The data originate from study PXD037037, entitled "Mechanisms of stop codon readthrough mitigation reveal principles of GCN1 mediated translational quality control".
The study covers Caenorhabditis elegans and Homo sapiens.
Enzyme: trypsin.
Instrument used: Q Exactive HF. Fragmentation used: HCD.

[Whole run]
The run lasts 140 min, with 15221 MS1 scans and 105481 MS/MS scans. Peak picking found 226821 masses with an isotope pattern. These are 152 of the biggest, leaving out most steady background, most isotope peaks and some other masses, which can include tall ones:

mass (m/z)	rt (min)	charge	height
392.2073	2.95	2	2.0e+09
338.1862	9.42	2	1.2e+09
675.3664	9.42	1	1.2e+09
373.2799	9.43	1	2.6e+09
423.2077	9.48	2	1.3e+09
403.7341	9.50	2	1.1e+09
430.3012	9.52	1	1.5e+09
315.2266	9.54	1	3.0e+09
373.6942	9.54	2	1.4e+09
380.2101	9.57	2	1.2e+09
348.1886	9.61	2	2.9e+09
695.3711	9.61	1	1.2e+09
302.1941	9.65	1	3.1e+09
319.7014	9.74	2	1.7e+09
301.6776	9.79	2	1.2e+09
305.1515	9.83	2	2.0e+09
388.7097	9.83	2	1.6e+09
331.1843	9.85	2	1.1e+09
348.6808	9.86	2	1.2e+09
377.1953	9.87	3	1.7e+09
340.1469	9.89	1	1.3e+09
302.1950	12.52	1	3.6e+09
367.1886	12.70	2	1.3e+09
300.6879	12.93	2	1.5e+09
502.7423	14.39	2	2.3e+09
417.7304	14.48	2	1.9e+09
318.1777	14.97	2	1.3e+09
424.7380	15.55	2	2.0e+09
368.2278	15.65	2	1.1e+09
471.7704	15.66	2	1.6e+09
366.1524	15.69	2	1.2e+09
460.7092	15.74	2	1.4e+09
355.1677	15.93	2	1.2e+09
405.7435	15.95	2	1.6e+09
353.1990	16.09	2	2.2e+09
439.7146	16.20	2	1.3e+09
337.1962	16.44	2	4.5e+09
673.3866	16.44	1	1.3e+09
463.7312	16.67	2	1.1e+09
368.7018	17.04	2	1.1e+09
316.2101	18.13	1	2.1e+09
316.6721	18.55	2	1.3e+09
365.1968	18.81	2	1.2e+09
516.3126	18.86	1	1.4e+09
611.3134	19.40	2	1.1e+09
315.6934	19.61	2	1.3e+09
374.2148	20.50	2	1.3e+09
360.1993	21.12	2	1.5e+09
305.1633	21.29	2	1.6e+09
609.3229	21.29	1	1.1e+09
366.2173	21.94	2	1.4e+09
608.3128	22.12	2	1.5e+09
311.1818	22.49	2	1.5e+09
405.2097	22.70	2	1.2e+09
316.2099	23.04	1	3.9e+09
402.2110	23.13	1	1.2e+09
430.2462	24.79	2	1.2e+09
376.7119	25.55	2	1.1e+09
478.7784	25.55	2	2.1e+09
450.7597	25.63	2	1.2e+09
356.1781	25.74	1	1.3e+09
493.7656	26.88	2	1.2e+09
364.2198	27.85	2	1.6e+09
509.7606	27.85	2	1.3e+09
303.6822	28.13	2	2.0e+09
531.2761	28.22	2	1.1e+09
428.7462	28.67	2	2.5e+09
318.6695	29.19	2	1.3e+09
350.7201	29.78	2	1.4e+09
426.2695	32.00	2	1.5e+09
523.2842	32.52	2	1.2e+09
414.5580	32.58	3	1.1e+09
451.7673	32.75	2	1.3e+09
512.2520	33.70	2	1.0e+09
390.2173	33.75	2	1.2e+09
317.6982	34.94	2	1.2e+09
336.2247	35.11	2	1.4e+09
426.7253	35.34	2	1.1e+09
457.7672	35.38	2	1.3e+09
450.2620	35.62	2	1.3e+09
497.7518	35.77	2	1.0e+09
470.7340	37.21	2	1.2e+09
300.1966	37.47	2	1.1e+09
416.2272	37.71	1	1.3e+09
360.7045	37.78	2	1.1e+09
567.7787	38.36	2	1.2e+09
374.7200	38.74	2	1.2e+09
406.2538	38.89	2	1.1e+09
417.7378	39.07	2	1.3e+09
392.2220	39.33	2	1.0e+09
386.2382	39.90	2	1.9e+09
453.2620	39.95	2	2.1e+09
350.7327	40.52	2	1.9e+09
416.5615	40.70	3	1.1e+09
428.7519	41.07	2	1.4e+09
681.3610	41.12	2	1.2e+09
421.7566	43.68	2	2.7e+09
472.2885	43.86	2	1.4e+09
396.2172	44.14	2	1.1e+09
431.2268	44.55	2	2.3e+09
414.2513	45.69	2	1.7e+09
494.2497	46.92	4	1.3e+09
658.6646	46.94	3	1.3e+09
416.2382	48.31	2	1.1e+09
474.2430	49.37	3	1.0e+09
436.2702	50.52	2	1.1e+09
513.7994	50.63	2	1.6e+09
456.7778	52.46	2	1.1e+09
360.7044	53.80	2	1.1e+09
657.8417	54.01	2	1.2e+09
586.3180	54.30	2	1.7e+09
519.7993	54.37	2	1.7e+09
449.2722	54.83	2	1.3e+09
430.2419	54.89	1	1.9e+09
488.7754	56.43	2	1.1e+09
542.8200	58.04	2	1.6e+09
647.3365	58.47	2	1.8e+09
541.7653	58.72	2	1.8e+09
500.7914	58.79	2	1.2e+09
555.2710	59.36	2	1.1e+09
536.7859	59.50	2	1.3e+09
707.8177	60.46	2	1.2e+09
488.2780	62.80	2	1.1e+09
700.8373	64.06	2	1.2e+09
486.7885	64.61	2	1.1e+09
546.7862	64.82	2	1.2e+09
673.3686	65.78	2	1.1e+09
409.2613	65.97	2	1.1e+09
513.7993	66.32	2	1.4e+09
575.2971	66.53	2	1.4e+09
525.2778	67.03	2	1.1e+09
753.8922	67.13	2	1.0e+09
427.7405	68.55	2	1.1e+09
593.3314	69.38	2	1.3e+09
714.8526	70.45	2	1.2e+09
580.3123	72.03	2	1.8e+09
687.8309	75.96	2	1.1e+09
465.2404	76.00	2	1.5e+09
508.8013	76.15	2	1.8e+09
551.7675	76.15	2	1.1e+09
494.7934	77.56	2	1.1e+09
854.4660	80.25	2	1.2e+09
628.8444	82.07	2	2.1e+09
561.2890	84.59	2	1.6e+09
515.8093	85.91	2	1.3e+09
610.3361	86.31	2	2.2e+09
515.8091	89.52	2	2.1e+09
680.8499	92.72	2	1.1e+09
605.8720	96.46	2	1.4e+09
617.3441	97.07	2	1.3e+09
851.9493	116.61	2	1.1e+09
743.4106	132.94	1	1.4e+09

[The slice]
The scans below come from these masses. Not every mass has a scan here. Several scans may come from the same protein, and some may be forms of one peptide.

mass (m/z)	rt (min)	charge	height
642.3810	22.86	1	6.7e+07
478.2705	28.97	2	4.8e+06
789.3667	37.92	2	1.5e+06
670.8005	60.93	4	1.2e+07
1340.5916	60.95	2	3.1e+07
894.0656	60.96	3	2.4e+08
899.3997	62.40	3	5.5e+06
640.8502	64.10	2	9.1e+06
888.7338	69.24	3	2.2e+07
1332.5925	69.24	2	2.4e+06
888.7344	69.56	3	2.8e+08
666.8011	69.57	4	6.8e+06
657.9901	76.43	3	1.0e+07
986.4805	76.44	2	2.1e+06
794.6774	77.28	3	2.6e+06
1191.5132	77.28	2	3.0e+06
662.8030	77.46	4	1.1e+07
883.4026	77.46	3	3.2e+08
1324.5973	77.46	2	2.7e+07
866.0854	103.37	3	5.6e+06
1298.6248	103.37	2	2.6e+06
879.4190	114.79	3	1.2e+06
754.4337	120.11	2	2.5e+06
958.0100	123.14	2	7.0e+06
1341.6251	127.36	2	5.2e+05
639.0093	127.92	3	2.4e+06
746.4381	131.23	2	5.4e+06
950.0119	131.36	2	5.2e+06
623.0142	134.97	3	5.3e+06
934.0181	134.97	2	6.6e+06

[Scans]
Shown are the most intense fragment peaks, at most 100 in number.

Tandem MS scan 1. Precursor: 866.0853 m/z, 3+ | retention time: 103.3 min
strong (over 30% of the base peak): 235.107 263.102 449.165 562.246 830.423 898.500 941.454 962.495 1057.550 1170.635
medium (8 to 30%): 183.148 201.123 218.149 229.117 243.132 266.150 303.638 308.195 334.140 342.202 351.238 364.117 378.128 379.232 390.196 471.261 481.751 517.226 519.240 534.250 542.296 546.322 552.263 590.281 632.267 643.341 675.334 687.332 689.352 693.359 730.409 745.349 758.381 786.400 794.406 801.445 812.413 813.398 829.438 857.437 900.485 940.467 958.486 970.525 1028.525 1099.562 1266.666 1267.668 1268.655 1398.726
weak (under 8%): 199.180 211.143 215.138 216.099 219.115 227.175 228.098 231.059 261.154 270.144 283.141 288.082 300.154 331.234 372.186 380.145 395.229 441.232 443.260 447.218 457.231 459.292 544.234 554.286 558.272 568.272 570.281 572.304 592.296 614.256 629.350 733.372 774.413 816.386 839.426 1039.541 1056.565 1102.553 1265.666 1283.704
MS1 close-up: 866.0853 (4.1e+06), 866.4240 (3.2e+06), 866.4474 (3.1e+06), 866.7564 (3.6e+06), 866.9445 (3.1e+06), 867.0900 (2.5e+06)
Call: APPIYTDVLEFDDGTPATM(ox)SQIAK
P(correct): 99%
Source protein: Cytochrome c1, heme protein, mitochondrial (CYC1, P08574, Homo sapiens)
What each peak is: 201.123: y2-NH3, 218.149: y2, 266.150: b3, 270.144: int(TPA), 288.082: int(DDG), 308.195: int(PPI), 331.234: y3, 342.202: int(VLE), 351.238: a4, 378.128: int(FDD), 379.232: b4, 380.145: int(YTD), 457.231: int(DVLE), 459.292: y4, 471.261: int(PPIY), 481.751: y9(2+), 542.296: b5, 546.322: y5, 572.304: int(PPIYT), 590.281: int(PIYTD), 632.267: int(PATM(ox)SQ), 643.341: b6, 687.332: int(PPIYTD), 689.352: int(PIYTDV), 693.359: y6, 730.409: y7-CH4SO, 794.406: y7, 801.445: y8-CH4SO, 829.438: a8, 839.426: b8-H2O, 857.437: b8, 898.500: y9-CH4SO, 962.495: y9, 970.525: b9, 1056.565: y11-CH4SO, 1099.562: b10, 1102.553: y11-H2O

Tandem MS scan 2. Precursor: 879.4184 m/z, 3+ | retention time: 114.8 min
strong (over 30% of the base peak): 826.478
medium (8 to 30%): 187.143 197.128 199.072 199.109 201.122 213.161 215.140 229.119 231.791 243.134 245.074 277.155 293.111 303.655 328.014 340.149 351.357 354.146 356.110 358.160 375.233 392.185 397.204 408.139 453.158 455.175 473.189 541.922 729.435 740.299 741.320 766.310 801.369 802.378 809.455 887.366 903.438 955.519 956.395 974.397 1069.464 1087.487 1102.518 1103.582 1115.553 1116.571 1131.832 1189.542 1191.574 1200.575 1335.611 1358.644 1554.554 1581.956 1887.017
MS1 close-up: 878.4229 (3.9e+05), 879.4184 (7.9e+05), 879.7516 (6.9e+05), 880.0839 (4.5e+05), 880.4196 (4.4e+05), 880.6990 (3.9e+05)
Call: HGGED(-h2o)YVFSLLTGYC(cam)EPPTGVSLR
P(correct): 75%
Also possible: HGGE(-h2o)DYVFSLLTGYC(cam)EPPTGVSLR - 15%
These differ only in where the modification sits.
Source protein: Cytochrome c1, heme protein, mitochondrial (CYC1, P08574, Homo sapiens)
What each peak is for the first candidate: 375.233: y3, 729.435: y7, 740.299: b7, 809.455: y8-NH3, 826.478: y8, 887.366: b8, 955.519: y9, 956.395: b9-H2O, 974.397: b9, 1069.464: b10-H2O, 1087.487: b10, 1115.553: y10, 1200.575: b11, 1335.611: y12, 1358.644: b13

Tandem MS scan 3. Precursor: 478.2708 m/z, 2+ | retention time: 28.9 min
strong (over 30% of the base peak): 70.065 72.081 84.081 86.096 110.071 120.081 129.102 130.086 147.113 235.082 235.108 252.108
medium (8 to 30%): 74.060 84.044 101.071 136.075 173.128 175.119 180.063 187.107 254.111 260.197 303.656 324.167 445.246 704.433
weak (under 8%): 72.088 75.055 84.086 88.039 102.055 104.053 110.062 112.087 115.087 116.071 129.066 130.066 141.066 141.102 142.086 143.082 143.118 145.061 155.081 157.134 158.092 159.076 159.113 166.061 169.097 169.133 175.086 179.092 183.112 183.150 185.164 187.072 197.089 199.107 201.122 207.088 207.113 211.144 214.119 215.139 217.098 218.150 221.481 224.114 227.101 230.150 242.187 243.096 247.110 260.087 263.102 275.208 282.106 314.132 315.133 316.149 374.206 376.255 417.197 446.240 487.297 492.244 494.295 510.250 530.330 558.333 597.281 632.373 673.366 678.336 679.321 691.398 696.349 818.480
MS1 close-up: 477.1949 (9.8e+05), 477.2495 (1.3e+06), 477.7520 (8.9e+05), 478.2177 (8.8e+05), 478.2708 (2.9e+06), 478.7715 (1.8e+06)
Call: HK(cm)WSVLK
P(correct): 75%
Source protein: Cytochrome c1, heme protein, mitochondrial (CYC1, P08574, Homo sapiens), if the peptide is right
What each peak is: 72.081: immonium V, 84.081: immonium K-NH3, 86.096: immonium L/I, 110.071: immonium H, 129.102: y1-H2O, 130.086: y1-NH3, 147.113: y1, 215.139: y4-NH3(2+), 242.187: y2-H2O, 260.197: y2, 324.167: b2, 492.244: b3-H2O, 510.250: b3, 597.281: b4, 632.373: y5, 678.336: b5-H2O, 679.321: b5-NH3, 696.349: b5, 818.480: y6

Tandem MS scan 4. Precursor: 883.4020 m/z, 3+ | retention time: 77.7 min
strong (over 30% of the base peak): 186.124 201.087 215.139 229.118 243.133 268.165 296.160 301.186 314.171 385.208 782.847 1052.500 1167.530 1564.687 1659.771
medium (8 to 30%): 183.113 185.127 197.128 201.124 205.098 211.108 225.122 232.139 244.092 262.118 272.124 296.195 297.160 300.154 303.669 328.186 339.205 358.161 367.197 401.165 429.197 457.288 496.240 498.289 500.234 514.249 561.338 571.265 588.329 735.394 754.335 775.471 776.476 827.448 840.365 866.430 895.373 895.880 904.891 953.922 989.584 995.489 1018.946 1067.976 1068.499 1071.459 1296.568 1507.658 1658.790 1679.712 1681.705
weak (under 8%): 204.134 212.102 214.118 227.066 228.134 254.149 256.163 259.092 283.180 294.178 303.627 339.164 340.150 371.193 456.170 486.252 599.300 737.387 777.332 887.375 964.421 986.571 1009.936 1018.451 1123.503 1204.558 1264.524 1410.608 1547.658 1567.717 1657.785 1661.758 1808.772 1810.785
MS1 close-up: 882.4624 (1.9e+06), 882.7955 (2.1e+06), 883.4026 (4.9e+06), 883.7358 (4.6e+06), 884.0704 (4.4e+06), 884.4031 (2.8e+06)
Call: ELAAEVEVQDGPNEDGEMFMRPGK
P(correct): 99%
Source protein: Cytochrome c1, heme protein, mitochondrial (CYC1, P08574, Homo sapiens)
What each peak is: 185.127: int(LA), 186.124: y2-H2O, 201.087: int(AE), 201.124: int(EV-CO), 204.134: y2, 211.108: int(EV-H2O), 212.102: int(PN), 215.139: a2, 225.122: b2-H2O, 228.134: int(VQ), 229.118: int(EV), 243.133: b2, 244.092: int(QD), 256.163: int(LAA), 272.124: int(AAE), 296.160: b3-H2O, 300.154: int(AEV), 301.186: y3, 314.171: b3, 328.186: int(VEV), 340.150: int(EVE-H2O), 358.161: int(EVE), 367.197: b4-H2O, 371.193: int(AAEV), 385.208: b4, 429.197: int(AEVE), 456.170: int(PNED), 457.288: y4, 486.252: a5, 496.240: b5-H2O, 514.249: b5, 588.329: y5, 735.394: y6, 754.335: y13(2+), 782.847: y14(2+), 840.365: y15(2+), 866.430: y7, 895.880: y16-NH3(2+), 953.922: y17(2+), 1009.936: y18-NH3(2+), 1018.451: y18(2+), 1018.946: y18(2+)+i, 1052.500: y9, 1067.976: y19(2+), 1123.503: y20-H2O(2+), 1167.530: y10, 1296.568: y11, 1410.608: y12, 1507.658: y13, 1547.658: y14-NH3, 1564.687: y14, 1679.712: y15

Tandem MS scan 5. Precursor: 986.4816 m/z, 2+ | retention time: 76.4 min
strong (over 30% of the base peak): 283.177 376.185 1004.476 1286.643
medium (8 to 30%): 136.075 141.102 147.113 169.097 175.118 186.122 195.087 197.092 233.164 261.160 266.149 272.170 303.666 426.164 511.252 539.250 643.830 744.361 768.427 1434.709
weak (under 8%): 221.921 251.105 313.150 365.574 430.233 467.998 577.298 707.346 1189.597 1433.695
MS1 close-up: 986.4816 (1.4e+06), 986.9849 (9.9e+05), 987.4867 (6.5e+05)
Call: LFDYFPK(cam)PYPNSEAAR
P(correct): 90%
Source protein: Cytochrome c1, heme protein, mitochondrial (CYC1, P08574, Homo sapiens)
What each peak is: 136.075: immonium Y, 175.118: y1, 233.164: a2, 261.160: b2, 283.177: int(PK(cam)), 376.185: b3, 426.164: int(FDY), 511.252: a4, 539.250: b4, 643.830: y11(2+), 744.361: y7, 1004.476: y9, 1189.597: y10, 1286.643: y11, 1433.695: y12, 1434.709: y12+i

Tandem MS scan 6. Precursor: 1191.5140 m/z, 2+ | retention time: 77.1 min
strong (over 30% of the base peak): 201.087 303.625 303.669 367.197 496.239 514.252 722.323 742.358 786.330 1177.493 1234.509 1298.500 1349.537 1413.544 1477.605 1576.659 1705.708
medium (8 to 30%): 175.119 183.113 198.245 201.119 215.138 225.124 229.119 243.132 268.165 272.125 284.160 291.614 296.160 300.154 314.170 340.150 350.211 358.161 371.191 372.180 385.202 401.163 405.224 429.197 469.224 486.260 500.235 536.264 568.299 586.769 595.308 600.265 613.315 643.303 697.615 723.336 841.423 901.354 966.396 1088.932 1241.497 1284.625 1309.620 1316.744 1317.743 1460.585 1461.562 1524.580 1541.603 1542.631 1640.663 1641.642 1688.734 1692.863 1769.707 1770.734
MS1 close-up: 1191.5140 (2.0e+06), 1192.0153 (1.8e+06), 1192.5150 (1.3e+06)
Against scan 4, this peptide measures about 266.17 Da lighter. The peaks in common include that scan's b2, b3, b4 and b5. Shifted by that mass: that scan's y6 to 469.224 (y3 here), y7 to 600.265 (y4 here), y9 to 786.330 (y6 here), y10 to 901.354 (y7 here), y13 to 1241.497 (y10 here).
Call: ELAAEVEVQDGPNEDGEMFM(ox)R
P(correct): 95%
Source protein: Cytochrome c1, heme protein, mitochondrial (CYC1, P08574, Homo sapiens)
What each peak is: 175.119: y1, 215.138: a2, 225.124: b2-H2O, 243.132: b2, 272.125: int(AAE), 296.160: b3-H2O, 300.154: int(AEV), 314.170: b3, 340.150: int(EVE-H2O), 358.161: int(EVE), 367.197: b4-H2O, 371.191: int(AAEV), 385.202: b4, 405.224: y3-CH4SO, 429.197: int(AEVE), 469.224: y3, 496.239: b5-H2O, 514.252: b5, 536.264: y4-CH4SO, 595.308: b6-H2O, 600.265: y4, 613.315: b6, 742.358: b7, 786.330: y6, 841.423: b8, 901.354: y7, 966.396: y8-CH4SO, 1177.493: y10-CH4SO, 1234.509: y11-CH4SO, 1241.497: y10, 1298.500: y11, 1349.537: y12-CH4SO, 1413.544: y12, 1477.605: y13-CH4SO, 1524.580: y13-NH3, 1541.603: y13, 1576.659: y14-CH4SO, 1640.663: y14, 1705.708: y15-CH4SO, 1769.707: y15

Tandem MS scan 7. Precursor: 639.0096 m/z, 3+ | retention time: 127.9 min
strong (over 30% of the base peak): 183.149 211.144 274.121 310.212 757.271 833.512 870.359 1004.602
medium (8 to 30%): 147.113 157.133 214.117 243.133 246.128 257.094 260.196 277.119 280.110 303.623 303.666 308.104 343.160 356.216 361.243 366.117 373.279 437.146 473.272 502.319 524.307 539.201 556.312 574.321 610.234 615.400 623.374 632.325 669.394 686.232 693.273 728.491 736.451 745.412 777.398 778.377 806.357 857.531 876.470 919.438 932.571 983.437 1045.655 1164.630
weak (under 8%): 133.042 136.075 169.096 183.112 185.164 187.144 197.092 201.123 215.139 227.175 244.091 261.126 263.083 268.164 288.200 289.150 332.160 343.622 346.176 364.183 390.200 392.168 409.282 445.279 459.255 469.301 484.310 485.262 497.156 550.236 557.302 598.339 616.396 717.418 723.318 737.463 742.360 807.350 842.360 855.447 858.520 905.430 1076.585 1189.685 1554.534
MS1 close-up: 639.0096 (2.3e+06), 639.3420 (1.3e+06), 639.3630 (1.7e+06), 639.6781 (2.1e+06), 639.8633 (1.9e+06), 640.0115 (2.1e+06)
Call: M(diox)LMMM(ox)ALLVPLVYTIK
P(correct): 65%
Also possible: MLMM(diox)M(ox)ALLVPLVYTIK - 10%; MLM(diox)MM(ox)ALLVPLVYTIK - 5%
These differ only in where the modification sits.
Source protein: Cytochrome c1, heme protein, mitochondrial (CYC1, P08574, Homo sapiens), if the peptide is right
What each peak is for the first candidate: 136.075: immonium Y, 147.113: y1, 260.196: y2, 277.119: b2, 310.212: int(LVP), 332.160: int(M(ox)AL), 346.176: int(VYT-H2O), 361.243: y3, 364.183: int(VYT), 409.282: int(VPLV), 473.272: int(PLVY), 524.307: y4, 539.201: b4, 574.321: int(PLVYT), 615.400: y11(2+), 623.374: y5, 686.232: b5, 693.273: b6-CH4SO, 736.451: y6, 757.271: b6, 806.357: b7-CH4SO, 833.512: y7, 842.360: a7, 870.359: b7, 919.438: b8-CH4SO, 932.571: y8, 983.437: b8, 1045.655: y9

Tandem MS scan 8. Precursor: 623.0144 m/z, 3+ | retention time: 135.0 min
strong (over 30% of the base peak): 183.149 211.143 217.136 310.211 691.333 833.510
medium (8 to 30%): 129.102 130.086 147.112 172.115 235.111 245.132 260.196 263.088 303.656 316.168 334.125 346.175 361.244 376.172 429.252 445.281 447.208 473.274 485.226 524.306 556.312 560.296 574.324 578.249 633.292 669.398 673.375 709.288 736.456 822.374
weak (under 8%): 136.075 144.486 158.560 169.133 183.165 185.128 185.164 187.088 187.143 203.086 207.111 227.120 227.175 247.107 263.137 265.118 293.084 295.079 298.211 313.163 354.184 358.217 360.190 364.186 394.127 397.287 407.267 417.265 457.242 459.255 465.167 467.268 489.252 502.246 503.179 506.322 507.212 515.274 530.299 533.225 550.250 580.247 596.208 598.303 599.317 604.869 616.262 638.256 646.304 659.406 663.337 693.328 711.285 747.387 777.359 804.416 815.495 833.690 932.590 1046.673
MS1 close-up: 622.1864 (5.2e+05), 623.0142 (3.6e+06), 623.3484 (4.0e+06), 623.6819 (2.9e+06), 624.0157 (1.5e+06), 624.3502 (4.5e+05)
Call: MLMMMALLVPLVYTIK
P(correct): 99%
Source protein: Cytochrome c1, heme protein, mitochondrial (CYC1, P08574, Homo sapiens)
What each peak is: 129.102: y1-H2O, 130.086: y1-NH3, 136.075: immonium Y, 147.112: y1, 217.136: a2, 227.120: b2-H2O, 245.132: b2, 260.196: y2, 298.211: int(ALL), 310.211: int(LVP), 316.168: int(MAL), 334.125: int(MMA), 346.175: int(VYT-H2O), 361.244: y3, 364.186: int(VYT), 376.172: b3, 394.127: int(MMM), 417.265: y7(2+), 429.252: int(MALL), 447.208: int(MMAL), 465.167: int(MMMA), 473.274: int(PLVY), 507.212: b4, 524.306: y4, 574.324: int(PLVYT), 638.256: b5, 709.288: b6, 736.456: y6, 815.495: y7-H2O, 822.374: b7, 833.510: y7, 932.590: y8

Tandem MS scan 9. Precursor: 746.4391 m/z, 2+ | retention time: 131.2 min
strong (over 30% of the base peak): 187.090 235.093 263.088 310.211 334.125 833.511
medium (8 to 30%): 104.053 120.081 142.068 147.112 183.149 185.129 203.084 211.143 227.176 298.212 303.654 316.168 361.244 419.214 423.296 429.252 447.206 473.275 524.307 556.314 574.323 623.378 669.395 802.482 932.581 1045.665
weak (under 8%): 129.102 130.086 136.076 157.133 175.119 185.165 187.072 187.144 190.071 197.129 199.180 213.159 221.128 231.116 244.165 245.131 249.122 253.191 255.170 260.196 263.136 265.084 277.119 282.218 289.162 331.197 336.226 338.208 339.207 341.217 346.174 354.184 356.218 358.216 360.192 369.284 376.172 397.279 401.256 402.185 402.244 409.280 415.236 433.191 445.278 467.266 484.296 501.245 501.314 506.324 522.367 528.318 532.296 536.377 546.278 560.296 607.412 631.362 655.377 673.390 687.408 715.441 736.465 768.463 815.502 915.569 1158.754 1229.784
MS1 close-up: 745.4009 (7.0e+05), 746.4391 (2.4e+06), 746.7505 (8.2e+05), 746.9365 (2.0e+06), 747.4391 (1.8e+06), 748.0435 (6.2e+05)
Compared with scan 8, this peptide measures about 375.16 Da lighter. The peaks in common include scan 8's y1, y2, y3, y4, y6, y7 and y8. Shifted by that mass: scan 8's b6 to 334.125 (b3 here), b7 to 447.206 (b4 here).
Call: MMALLVPLVYTIK
P(correct): 99%
Source protein: Cytochrome c1, heme protein, mitochondrial (CYC1, P08574, Homo sapiens)
What each peak is: 104.053: immonium M, 129.102: y1-H2O, 130.086: y1-NH3, 136.076: immonium Y, 147.112: y1, 157.133: int(AL-CO), 183.149: int(PL-CO), 185.129: int(AL), 185.165: int(LV-CO), 197.129: int(VP), 199.180: int(LL-CO), 203.084: int(MA), 211.143: int(PL), 213.159: int(LV), 227.176: int(LL), 235.093: a2, 260.196: y2, 263.088: b2, 263.136: int(VY), 298.212: int(ALL), 310.211: int(LVP), 316.168: int(MAL), 334.125: b3, 361.244: y3, 397.279: int(ALLV), 409.280: int(VPLV), 419.214: a4, 423.296: int(LLVP), 429.252: int(MALL), 447.206: b4, 473.275: int(PLVY), 524.307: y4, 532.296: a5, 560.296: b5, 574.323: int(PLVYT), 623.378: y5, 687.408: int(PLVYTI), 736.465: y6, 815.502: y7-H2O, 833.511: y7, 932.581: y8, 1045.665: y9, 1158.754: y10, 1229.784: y11

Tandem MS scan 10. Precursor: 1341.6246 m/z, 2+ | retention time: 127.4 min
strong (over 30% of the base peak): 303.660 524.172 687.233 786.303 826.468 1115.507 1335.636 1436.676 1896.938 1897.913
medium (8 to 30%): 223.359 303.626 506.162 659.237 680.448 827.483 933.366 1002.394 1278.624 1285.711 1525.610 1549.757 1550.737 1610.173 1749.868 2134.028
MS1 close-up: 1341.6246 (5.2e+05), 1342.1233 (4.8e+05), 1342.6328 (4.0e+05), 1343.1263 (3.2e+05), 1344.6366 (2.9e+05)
Call: (fo)-HGGEDYVFSLLTGYC(cam)EPPTGVSLR
P(correct): 40%
Source protein: Cytochrome c1, heme protein, mitochondrial (CYC1, P08574, Homo sapiens), if the peptide is right
What each peak is: 506.162: b5-H2O, 524.172: b5, 659.237: a6, 687.233: b6, 786.303: b7, 826.468: y8, 933.366: b8, 1002.394: b9-H2O, 1278.624: y11, 1335.636: y12, 1436.676: y13, 1549.757: y14, 1749.868: y16, 1896.938: y17

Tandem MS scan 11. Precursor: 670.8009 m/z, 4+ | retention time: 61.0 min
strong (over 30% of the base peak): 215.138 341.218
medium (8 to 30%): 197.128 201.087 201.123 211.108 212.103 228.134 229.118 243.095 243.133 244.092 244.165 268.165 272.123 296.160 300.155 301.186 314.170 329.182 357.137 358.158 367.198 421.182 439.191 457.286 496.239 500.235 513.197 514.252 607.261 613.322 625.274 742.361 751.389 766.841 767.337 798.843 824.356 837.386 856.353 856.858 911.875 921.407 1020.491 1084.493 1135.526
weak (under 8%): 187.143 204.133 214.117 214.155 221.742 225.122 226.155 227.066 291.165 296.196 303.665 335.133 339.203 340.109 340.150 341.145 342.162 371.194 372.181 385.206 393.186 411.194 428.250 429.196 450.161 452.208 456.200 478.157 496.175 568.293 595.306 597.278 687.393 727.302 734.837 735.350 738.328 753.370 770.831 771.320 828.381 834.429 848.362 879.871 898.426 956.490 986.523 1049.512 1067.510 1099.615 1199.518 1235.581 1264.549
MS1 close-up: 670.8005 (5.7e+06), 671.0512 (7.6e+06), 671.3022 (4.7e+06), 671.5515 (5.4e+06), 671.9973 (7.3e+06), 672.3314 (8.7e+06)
Compared with scan 4, this peptide measures about 31.99 Da heavier. Shared peaks include scan 4's b2, b3, b4, b5, y2, y3 and y4. Moved by the same mass, divided by the ion's charge: scan 4's y7 to 898.426, y9 to 1084.493, y10 to 1199.518, y14(2+) to 798.843, y15(2+) to 856.353.
Call: ELAAEVEVQDGPNEDGEM(ox)FM(ox)RPGK
P(correct): 99%
Source protein: Cytochrome c1, heme protein, mitochondrial (CYC1, P08574, Homo sapiens)
What each peak is: 204.133: y2, 215.138: a2, 225.122: b2-H2O, 243.133: b2, 272.123: int(AAE), 296.160: b3-H2O, 300.155: int(AEV), 301.186: y3, 314.170: b3, 340.150: int(EVE-H2O), 341.145: int(PNE), 358.158: int(EVE), 367.198: b4-H2O, 371.194: int(AAEV), 385.206: b4, 429.196: int(AEVE), 457.286: y4, 496.239: b5-H2O, 514.252: b5, 595.306: b6-H2O, 613.322: b6, 687.393: y6-CH4SO, 742.361: b7, 751.389: y6, 766.841: y14-CH4SO(2+), 767.337: y14-CH4SO(2+)+i, 798.843: y14(2+), 824.356: y15-CH4SO(2+), 834.429: y7-CH4SO, 856.353: y15(2+), 856.858: y15(2+)+i, 898.426: y7, 911.875: y16-NH3(2+), 1020.491: y9-CH4SO, 1084.493: y9, 1199.518: y10

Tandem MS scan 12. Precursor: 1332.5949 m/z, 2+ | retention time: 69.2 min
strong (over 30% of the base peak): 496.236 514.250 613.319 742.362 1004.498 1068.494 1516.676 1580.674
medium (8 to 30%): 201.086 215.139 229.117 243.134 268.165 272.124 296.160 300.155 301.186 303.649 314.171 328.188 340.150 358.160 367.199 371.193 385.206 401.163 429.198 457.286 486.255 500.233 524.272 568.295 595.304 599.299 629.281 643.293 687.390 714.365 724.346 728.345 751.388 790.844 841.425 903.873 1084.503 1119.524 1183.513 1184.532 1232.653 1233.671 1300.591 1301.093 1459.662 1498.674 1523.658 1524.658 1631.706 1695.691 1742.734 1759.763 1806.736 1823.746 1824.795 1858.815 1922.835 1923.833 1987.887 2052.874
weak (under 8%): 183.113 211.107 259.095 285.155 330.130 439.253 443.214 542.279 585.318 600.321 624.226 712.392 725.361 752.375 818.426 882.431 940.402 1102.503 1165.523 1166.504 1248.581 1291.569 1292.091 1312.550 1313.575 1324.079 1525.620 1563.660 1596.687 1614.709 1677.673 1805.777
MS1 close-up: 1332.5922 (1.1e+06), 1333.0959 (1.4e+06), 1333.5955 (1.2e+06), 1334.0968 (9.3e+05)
Against scan 11, this peptide measures about 16.00 Da lighter. The peaks in common include that scan's b3, b4, b5, b6, b7, y3, y4 and y6. Shifted by that mass, divided by the ion's charge: that scan's y7 to 882.431, y9 to 1068.494, y10 to 1183.513, y14(2+) to 790.844.
Call: ELAAEVEVQDGPNEDGEMFM(ox)RPGK
P(correct): 95%
Source protein: Cytochrome c1, heme protein, mitochondrial (CYC1, P08574, Homo sapiens)
What each peak is: 201.086: int(AE), 211.107: int(EV-H2O), 215.139: a2, 229.117: int(EV), 243.134: b2, 272.124: int(AAE), 296.160: b3-H2O, 300.155: int(AEV), 301.186: y3, 314.171: b3, 328.188: int(VEV), 340.150: int(EVE-H2O), 358.160: int(EVE), 367.199: b4-H2O, 371.193: int(AAEV), 385.206: b4, 429.198: int(AEVE), 457.286: y4, 486.255: a5, 496.236: b5-H2O, 514.250: b5, 585.318: a6, 595.304: b6-H2O, 613.319: b6, 687.390: y6-CH4SO, 714.365: a7, 724.346: b7-H2O, 742.362: b7, 751.388: y6, 790.844: y14(2+), 818.426: y7-CH4SO, 841.425: b8, 882.431: y7, 903.873: y16-NH3(2+), 1004.498: y9-CH4SO, 1068.494: y9, 1084.503: b10, 1119.524: y10-CH4SO, 1165.523: y10-H2O, 1166.504: y10-NH3, 1183.513: y10, 1300.591: parent-CH4SO(2+), 1301.093: parent-CH4SO(2+)+i, 1312.550: y11, 1324.079: parent-NH3(2+), 1459.662: y13-CH4SO, 1516.676: y14-CH4SO, 1523.658: y13, 1524.658: y13+i, 1563.660: y14-NH3, 1580.674: y14, 1596.687: b15, 1631.706: y15-CH4SO, 1677.673: y15-H2O, 1695.691: y15, 1759.763: y16-CH4SO, 1805.777: y16-H2O, 1806.736: y16-NH3, 1823.746: y16, 1922.835: y17, 1923.833: y17+i

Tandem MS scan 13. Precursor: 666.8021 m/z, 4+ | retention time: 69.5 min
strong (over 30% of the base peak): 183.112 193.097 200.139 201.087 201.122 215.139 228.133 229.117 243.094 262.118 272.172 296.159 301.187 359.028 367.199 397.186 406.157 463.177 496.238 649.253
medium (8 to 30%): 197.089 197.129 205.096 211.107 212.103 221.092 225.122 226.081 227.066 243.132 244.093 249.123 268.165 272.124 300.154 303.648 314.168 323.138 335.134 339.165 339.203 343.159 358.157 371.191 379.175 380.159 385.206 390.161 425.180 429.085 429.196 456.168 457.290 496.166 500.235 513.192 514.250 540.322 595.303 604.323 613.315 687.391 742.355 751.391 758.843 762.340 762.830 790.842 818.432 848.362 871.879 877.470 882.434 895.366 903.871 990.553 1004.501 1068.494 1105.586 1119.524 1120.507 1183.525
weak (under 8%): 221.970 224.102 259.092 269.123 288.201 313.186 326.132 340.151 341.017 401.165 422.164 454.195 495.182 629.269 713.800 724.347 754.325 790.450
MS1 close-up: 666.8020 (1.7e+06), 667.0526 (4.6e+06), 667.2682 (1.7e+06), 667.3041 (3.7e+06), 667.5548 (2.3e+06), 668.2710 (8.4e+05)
Same neutral mass as scan 12, in a different charge state and at about the same time. Shared peaks include that scan's b7, y3, y4, y6, y7, y9, y10 and y14(2+).
Call: ELAAEVEVQDGPNEDGEMFM(ox)RPGK
P(correct): 99%
Source protein: Cytochrome c1, heme protein, mitochondrial (CYC1, P08574, Homo sapiens)
What each peak is: 215.139: a2, 225.122: b2-H2O, 243.132: b2, 269.123: int(GPN), 272.124: int(AAE), 296.159: b3-H2O, 300.154: int(AEV), 301.187: y3, 314.168: b3, 340.151: int(EVE-H2O), 343.159: int(VQD), 358.157: int(EVE), 367.199: b4-H2O, 371.191: int(AAEV), 385.206: b4, 429.196: int(AEVE), 456.168: int(PNED), 457.290: y4, 496.238: b5-H2O, 513.192: int(PNEDG), 514.250: b5, 540.322: y5-CH4SO, 595.303: b6-H2O, 604.323: y5, 613.315: b6, 687.391: y6-CH4SO, 713.800: y12(2+), 724.347: b7-H2O, 742.355: b7, 751.391: y6, 758.843: y14-CH4SO(2+), 762.340: y13(2+), 790.842: y14(2+), 818.432: y7-CH4SO, 848.362: y15(2+), 882.434: y7, 903.871: y16-NH3(2+), 1004.501: y9-CH4SO, 1068.494: y9, 1119.524: y10-CH4SO, 1183.525: y10

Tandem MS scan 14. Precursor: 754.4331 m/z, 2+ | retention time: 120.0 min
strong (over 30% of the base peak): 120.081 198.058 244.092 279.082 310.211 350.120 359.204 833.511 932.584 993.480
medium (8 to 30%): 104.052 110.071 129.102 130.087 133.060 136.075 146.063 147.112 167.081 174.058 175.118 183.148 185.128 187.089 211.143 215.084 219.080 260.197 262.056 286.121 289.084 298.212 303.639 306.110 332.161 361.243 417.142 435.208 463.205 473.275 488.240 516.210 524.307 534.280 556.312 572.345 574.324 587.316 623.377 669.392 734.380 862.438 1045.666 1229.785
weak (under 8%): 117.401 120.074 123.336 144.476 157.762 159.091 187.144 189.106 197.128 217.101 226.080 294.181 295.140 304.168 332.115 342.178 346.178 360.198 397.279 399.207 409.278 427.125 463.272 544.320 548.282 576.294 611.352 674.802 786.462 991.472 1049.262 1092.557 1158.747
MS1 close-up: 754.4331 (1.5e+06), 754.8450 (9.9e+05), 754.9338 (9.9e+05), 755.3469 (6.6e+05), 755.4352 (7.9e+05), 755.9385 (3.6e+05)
Relative to scan 9, the neutral mass is about 15.99 Da heavier. The peaks in common include that scan's y3, y4, y5, y7, y8, y9, y10 and y11. Moved by the same mass: that scan's b2 to 279.082, b3 to 350.120, b4 to 463.205, b5 to 576.294.
Call: MM(ox)ALLVPLVYTIK
P(correct): 80%
Also possible: M(ox)MALLVPLVYTIK - 20%
These differ only in where the modification sits.
Source protein: Cytochrome c1, heme protein, mitochondrial (CYC1, P08574, Homo sapiens)
What each peak is for the first candidate: 104.052: immonium M, 129.102: y1-H2O, 130.087: y1-NH3, 136.075: immonium Y, 147.112: y1, 215.084: b2-CH4SO, 260.197: y2, 279.082: b2, 286.121: b3-CH4SO, 298.212: int(ALL), 310.211: int(LVP), 332.161: int(M(ox)AL), 350.120: b3, 361.243: y3, 397.279: int(ALLV), 399.207: b4-CH4SO, 409.278: int(VPLV), 435.208: a4, 463.205: b4, 473.275: int(PLVY), 524.307: y4, 574.324: int(PLVYT), 576.294: b5, 623.377: y5, 833.511: y7, 932.584: y8, 1045.666: y9, 1158.747: y10, 1229.785: y11

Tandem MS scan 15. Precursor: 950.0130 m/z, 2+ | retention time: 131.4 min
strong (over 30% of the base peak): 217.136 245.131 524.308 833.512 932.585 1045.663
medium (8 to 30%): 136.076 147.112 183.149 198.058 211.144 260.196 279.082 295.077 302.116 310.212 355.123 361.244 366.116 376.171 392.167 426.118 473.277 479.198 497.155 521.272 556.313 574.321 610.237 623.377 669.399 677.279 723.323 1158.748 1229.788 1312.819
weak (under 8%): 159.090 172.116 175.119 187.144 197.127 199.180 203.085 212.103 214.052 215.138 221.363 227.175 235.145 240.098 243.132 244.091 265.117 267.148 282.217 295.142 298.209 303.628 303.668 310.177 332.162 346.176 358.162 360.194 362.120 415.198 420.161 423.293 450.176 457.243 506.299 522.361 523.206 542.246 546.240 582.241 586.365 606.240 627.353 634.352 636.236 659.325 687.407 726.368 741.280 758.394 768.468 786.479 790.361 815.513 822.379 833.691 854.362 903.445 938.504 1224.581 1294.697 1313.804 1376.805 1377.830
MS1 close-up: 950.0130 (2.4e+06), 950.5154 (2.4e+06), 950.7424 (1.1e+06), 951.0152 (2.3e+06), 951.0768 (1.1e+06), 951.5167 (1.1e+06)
Against scan 8, the neutral mass is about 31.99 Da heavier. Recurring here: scan 8's b2, b3, y1, y2, y3, y4, y7 and y8. Moved by the same mass: that scan's b6 to 741.280, b7 to 854.362.
Call: MLMM(ox)M(ox)ALLVPLVYTIK
P(correct): 75%
Also possible: MLM(ox)MM(ox)ALLVPLVYTIK - 25%
These differ only in where the modification sits.
Source protein: Cytochrome c1, heme protein, mitochondrial (CYC1, P08574, Homo sapiens)
What each peak is for the first candidate: 136.076: immonium Y, 147.112: y1, 183.149: int(PL-CO), 187.144: int(TI-CO), 197.127: int(VP), 199.180: int(LL-CO), 211.144: int(PL), 215.138: int(TI), 217.136: a2, 227.175: int(LL), 245.131: b2, 260.196: y2, 265.117: int(YT), 279.082: int(MM(ox)), 295.077: int(M(ox)M(ox)), 298.209: int(ALL), 310.212: int(LVP), 332.162: int(M(ox)AL), 358.162: b3-H2O, 361.244: y3, 366.116: int(M(ox)M(ox)A), 376.171: b3, 392.167: int(LMM(ox)), 423.293: int(LLVP), 426.118: int(MM(ox)M(ox)), 473.277: int(PLVY), 479.198: int(M(ox)M(ox)AL), 497.155: int(MM(ox)M(ox)A), 506.299: y4-H2O, 523.206: b4, 524.308: y4, 574.321: int(PLVYT), 606.240: b5-CH4SO, 623.377: y5, 677.279: b6-CH4SO, 687.407: int(PLVYTI), 741.280: b6, 790.361: b7-CH4SO, 833.512: y7, 854.362: b7, 903.445: b8-CH4SO, 932.585: y8, 1045.663: y9, 1158.748: y10, 1229.788: y11, 1312.819: y12-CH4SO

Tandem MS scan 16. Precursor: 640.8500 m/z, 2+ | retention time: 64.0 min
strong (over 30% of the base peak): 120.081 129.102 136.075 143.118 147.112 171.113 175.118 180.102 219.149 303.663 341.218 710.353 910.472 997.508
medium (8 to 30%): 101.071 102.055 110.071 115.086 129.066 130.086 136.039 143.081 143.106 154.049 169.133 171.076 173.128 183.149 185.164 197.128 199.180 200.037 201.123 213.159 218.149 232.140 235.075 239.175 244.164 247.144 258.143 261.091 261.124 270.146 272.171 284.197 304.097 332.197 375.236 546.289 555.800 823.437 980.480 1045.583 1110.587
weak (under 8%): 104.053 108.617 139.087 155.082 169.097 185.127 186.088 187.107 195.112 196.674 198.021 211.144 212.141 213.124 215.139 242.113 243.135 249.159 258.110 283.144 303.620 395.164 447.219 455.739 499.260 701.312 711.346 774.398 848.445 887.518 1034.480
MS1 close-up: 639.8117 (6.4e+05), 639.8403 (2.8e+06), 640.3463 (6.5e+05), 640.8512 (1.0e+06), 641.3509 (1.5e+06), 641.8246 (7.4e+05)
Call: GLLSSLD(-h2o)HTSIR
P(correct): 65%
Also possible: GLLSSLDHT(-h2o)SIR - 20%
These differ only in where the modification sits.
Source protein: Cytochrome c1, heme protein, mitochondrial (CYC1, P08574, Homo sapiens)
What each peak is for the first candidate: 110.071: immonium H, 143.118: a2, 171.113: b2, 175.118: y1, 284.197: b3, 375.236: y3, 447.219: y8-NH3(2+), 455.739: y8(2+), 499.260: y9(2+), 555.800: y10(2+), 710.353: y6, 823.437: y7, 910.472: y8, 980.480: y9-NH3, 997.508: y9, 1110.587: y10

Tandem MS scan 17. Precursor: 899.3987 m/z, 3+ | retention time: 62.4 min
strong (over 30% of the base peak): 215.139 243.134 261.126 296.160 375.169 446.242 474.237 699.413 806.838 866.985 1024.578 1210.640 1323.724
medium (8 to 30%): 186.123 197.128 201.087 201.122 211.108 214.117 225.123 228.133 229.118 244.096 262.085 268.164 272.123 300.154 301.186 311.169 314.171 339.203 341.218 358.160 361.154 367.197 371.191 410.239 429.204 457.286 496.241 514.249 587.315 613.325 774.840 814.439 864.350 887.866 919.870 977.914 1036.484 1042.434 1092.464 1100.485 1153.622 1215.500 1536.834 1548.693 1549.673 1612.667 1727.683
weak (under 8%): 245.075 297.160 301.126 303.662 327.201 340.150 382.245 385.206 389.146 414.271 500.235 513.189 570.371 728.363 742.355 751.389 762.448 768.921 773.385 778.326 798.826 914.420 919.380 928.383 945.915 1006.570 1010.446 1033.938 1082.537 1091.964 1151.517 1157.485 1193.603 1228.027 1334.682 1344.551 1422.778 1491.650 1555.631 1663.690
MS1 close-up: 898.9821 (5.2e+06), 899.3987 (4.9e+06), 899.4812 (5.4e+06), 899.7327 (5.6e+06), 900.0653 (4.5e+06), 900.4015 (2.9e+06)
Compared with scan 11, the neutral mass is about 16.00 Da heavier. The peaks in common include scan 11's b2, b3, b4, b5, b7, y3, y4 and y6. Moved by the same mass, divided by the ion's charge: that scan's y7 to 914.420, y9 to 1100.485, y10 to 1215.500, y14(2+) to 806.838, y15(2+) to 864.350.
Call: ELAAEVEVQDGPNEDGEM(diox)FM(ox)RPGK
P(correct): 90%
Source protein: Cytochrome c1, heme protein, mitochondrial (CYC1, P08574, Homo sapiens)
What each peak is: 186.123: y2-H2O, 215.139: a2, 225.123: b2-H2O, 243.134: b2, 272.123: int(AAE), 296.160: b3-H2O, 300.154: int(AEV), 301.186: y3, 314.171: b3, 340.150: int(EVE-H2O), 358.160: int(EVE), 367.197: b4-H2O, 371.191: int(AAEV), 385.206: b4, 457.286: y4, 496.241: b5-H2O, 513.189: int(PNEDG), 514.249: b5, 742.355: b7, 751.389: y6, 774.840: y14-CH4SO(2+), 778.326: y13(2+), 806.838: y14(2+), 864.350: y15(2+), 914.420: y7, 919.380: y16-H2O(2+), 919.870: y16-NH3(2+), 928.383: y16(2+), 945.915: y17-CH4SO(2+), 977.914: y17(2+), 1036.484: y9-CH4SO, 1042.434: y18(2+), 1091.964: y19(2+), 1092.464: y19(2+)+i, 1100.485: y9, 1151.517: y10-CH4SO, 1215.500: y10, 1344.551: y11, 1491.650: y13-CH4SO, 1612.667: y14, 1663.690: y15-CH4SO, 1727.683: y15

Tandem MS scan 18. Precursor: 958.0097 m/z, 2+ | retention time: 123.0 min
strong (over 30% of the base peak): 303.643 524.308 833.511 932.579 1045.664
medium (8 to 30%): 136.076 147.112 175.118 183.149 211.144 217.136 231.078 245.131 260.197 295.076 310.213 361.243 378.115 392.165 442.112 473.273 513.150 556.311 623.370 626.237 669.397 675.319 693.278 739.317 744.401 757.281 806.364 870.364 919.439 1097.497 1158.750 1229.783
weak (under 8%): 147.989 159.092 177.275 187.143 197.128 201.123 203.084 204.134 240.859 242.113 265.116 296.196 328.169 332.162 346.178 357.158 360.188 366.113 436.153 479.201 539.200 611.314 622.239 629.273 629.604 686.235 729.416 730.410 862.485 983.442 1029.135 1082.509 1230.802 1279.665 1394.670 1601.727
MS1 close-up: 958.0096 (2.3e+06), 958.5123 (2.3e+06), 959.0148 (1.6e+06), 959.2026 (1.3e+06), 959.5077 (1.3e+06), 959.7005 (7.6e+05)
Against scan 8, the neutral mass is about 47.98 Da heavier. Recurring here: scan 8's b2, y1, y2, y3, y4, y7 and y8. Moved by the same mass: that scan's b5 to 686.235, b7 to 870.364.
Call: MLM(ox)MM(diox)ALLVPLVYTIK
P(correct): 50%
Also possible: MLMM(diox)M(ox)ALLVPLVYTIK - 25%; MLM(ox)M(diox)MALLVPLVYTIK - 15%
These differ only in where the modification sits.
Source protein: Cytochrome c1, heme protein, mitochondrial (CYC1, P08574, Homo sapiens)
What each peak is for the first candidate: 136.076: immonium Y, 147.112: y1, 183.149: int(PL-CO), 197.128: int(VP), 211.144: int(PL), 217.136: a2, 245.131: b2, 260.197: y2, 265.116: int(YT), 295.076: int(MM(diox)), 310.213: int(LVP), 328.169: b3-CH4SO, 361.243: y3, 366.113: int(MM(diox)A), 392.165: b3, 442.112: int(M(ox)MM(diox)), 473.273: int(PLVY), 479.201: int(MM(diox)AL), 513.150: int(M(ox)MM(diox)A), 524.308: y4, 622.239: b5-CH4SO, 623.370: y5, 686.235: b5, 693.278: b6-CH4SO, 806.364: b7-CH4SO, 833.511: y7, 870.364: b7, 919.439: b8-CH4SO, 932.579: y8, 983.442: b8, 1045.664: y9, 1082.509: b9, 1158.750: y10, 1229.783: y11

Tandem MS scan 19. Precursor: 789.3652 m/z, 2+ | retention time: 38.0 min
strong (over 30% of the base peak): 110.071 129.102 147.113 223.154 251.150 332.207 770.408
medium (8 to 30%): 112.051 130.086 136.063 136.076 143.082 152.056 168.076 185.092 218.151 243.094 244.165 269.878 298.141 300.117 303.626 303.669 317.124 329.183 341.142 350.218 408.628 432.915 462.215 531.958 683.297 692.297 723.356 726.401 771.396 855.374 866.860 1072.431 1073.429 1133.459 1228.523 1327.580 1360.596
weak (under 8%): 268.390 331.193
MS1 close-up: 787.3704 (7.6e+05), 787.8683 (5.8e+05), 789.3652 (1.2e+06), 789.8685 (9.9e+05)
Call: unknown

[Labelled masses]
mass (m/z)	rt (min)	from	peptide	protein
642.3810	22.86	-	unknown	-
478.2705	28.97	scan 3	HK(cm)WSVLK (uncertain)	CYC1, if the peptide is right
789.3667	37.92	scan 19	unknown	-
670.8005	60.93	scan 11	ELAAEVEVQDGPNEDGEM(ox)FM(ox)RPGK	CYC1
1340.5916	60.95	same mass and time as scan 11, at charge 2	ELAAEVEVQDGPNEDGEM(ox)FM(ox)RPGK	CYC1
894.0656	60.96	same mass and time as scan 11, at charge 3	ELAAEVEVQDGPNEDGEM(ox)FM(ox)RPGK	CYC1
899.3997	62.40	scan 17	ELAAEVEVQDGPNEDGEM(diox)FM(ox)RPGK	CYC1
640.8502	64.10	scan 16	GLLSSLD(-h2o)HTSIR (site uncertain)	CYC1
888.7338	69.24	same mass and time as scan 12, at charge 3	ELAAEVEVQDGPNEDGEMFM(ox)RPGK	CYC1
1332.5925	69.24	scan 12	ELAAEVEVQDGPNEDGEMFM(ox)RPGK	CYC1
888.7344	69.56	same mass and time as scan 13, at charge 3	ELAAEVEVQDGPNEDGEMFM(ox)RPGK	CYC1
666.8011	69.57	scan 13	ELAAEVEVQDGPNEDGEMFM(ox)RPGK	CYC1
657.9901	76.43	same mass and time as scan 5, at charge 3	LFDYFPK(cam)PYPNSEAAR	CYC1
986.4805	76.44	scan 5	LFDYFPK(cam)PYPNSEAAR	CYC1
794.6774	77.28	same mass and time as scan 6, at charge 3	ELAAEVEVQDGPNEDGEMFM(ox)R	CYC1
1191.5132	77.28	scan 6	ELAAEVEVQDGPNEDGEMFM(ox)R	CYC1
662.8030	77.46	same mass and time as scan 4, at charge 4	ELAAEVEVQDGPNEDGEMFMRPGK	CYC1
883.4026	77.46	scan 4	ELAAEVEVQDGPNEDGEMFMRPGK	CYC1
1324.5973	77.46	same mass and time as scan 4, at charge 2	ELAAEVEVQDGPNEDGEMFMRPGK	CYC1
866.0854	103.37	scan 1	APPIYTDVLEFDDGTPATM(ox)SQIAK	CYC1
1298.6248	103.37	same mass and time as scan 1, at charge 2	APPIYTDVLEFDDGTPATM(ox)SQIAK	CYC1
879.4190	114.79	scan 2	HGGED(-h2o)YVFSLLTGYC(cam)EPPTGVSLR (site uncertain)	CYC1
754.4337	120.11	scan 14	MM(ox)ALLVPLVYTIK (site uncertain)	CYC1
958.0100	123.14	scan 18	MLM(ox)MM(diox)ALLVPLVYTIK (site uncertain)	CYC1
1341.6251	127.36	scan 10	(fo)-HGGEDYVFSLLTGYC(cam)EPPTGVSLR (only a guess)	CYC1, if the peptide is right
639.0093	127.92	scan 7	M(diox)LMMM(ox)ALLVPLVYTIK (uncertain)	CYC1, if the peptide is right
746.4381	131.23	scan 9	MMALLVPLVYTIK	CYC1
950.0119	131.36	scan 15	MLMM(ox)M(ox)ALLVPLVYTIK (site uncertain)	CYC1
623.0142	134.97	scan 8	MLMMMALLVPLVYTIK	CYC1
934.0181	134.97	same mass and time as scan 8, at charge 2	MLMMMALLVPLVYTIK	CYC1

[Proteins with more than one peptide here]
- Scans 1, 2, 4, 5, 6, 8, 9, 11, 12, 13, 14, 15, 16, 17 and 18: 8 peptides of Cytochrome c1, heme protein, mitochondrial (CYC1, P08574, Homo sapiens). These scans cover residues 100-111, 147-186, 205-228, 245-268 and 292-307 of its 325 residues. Scans 3, 7 and 10 may belong here too.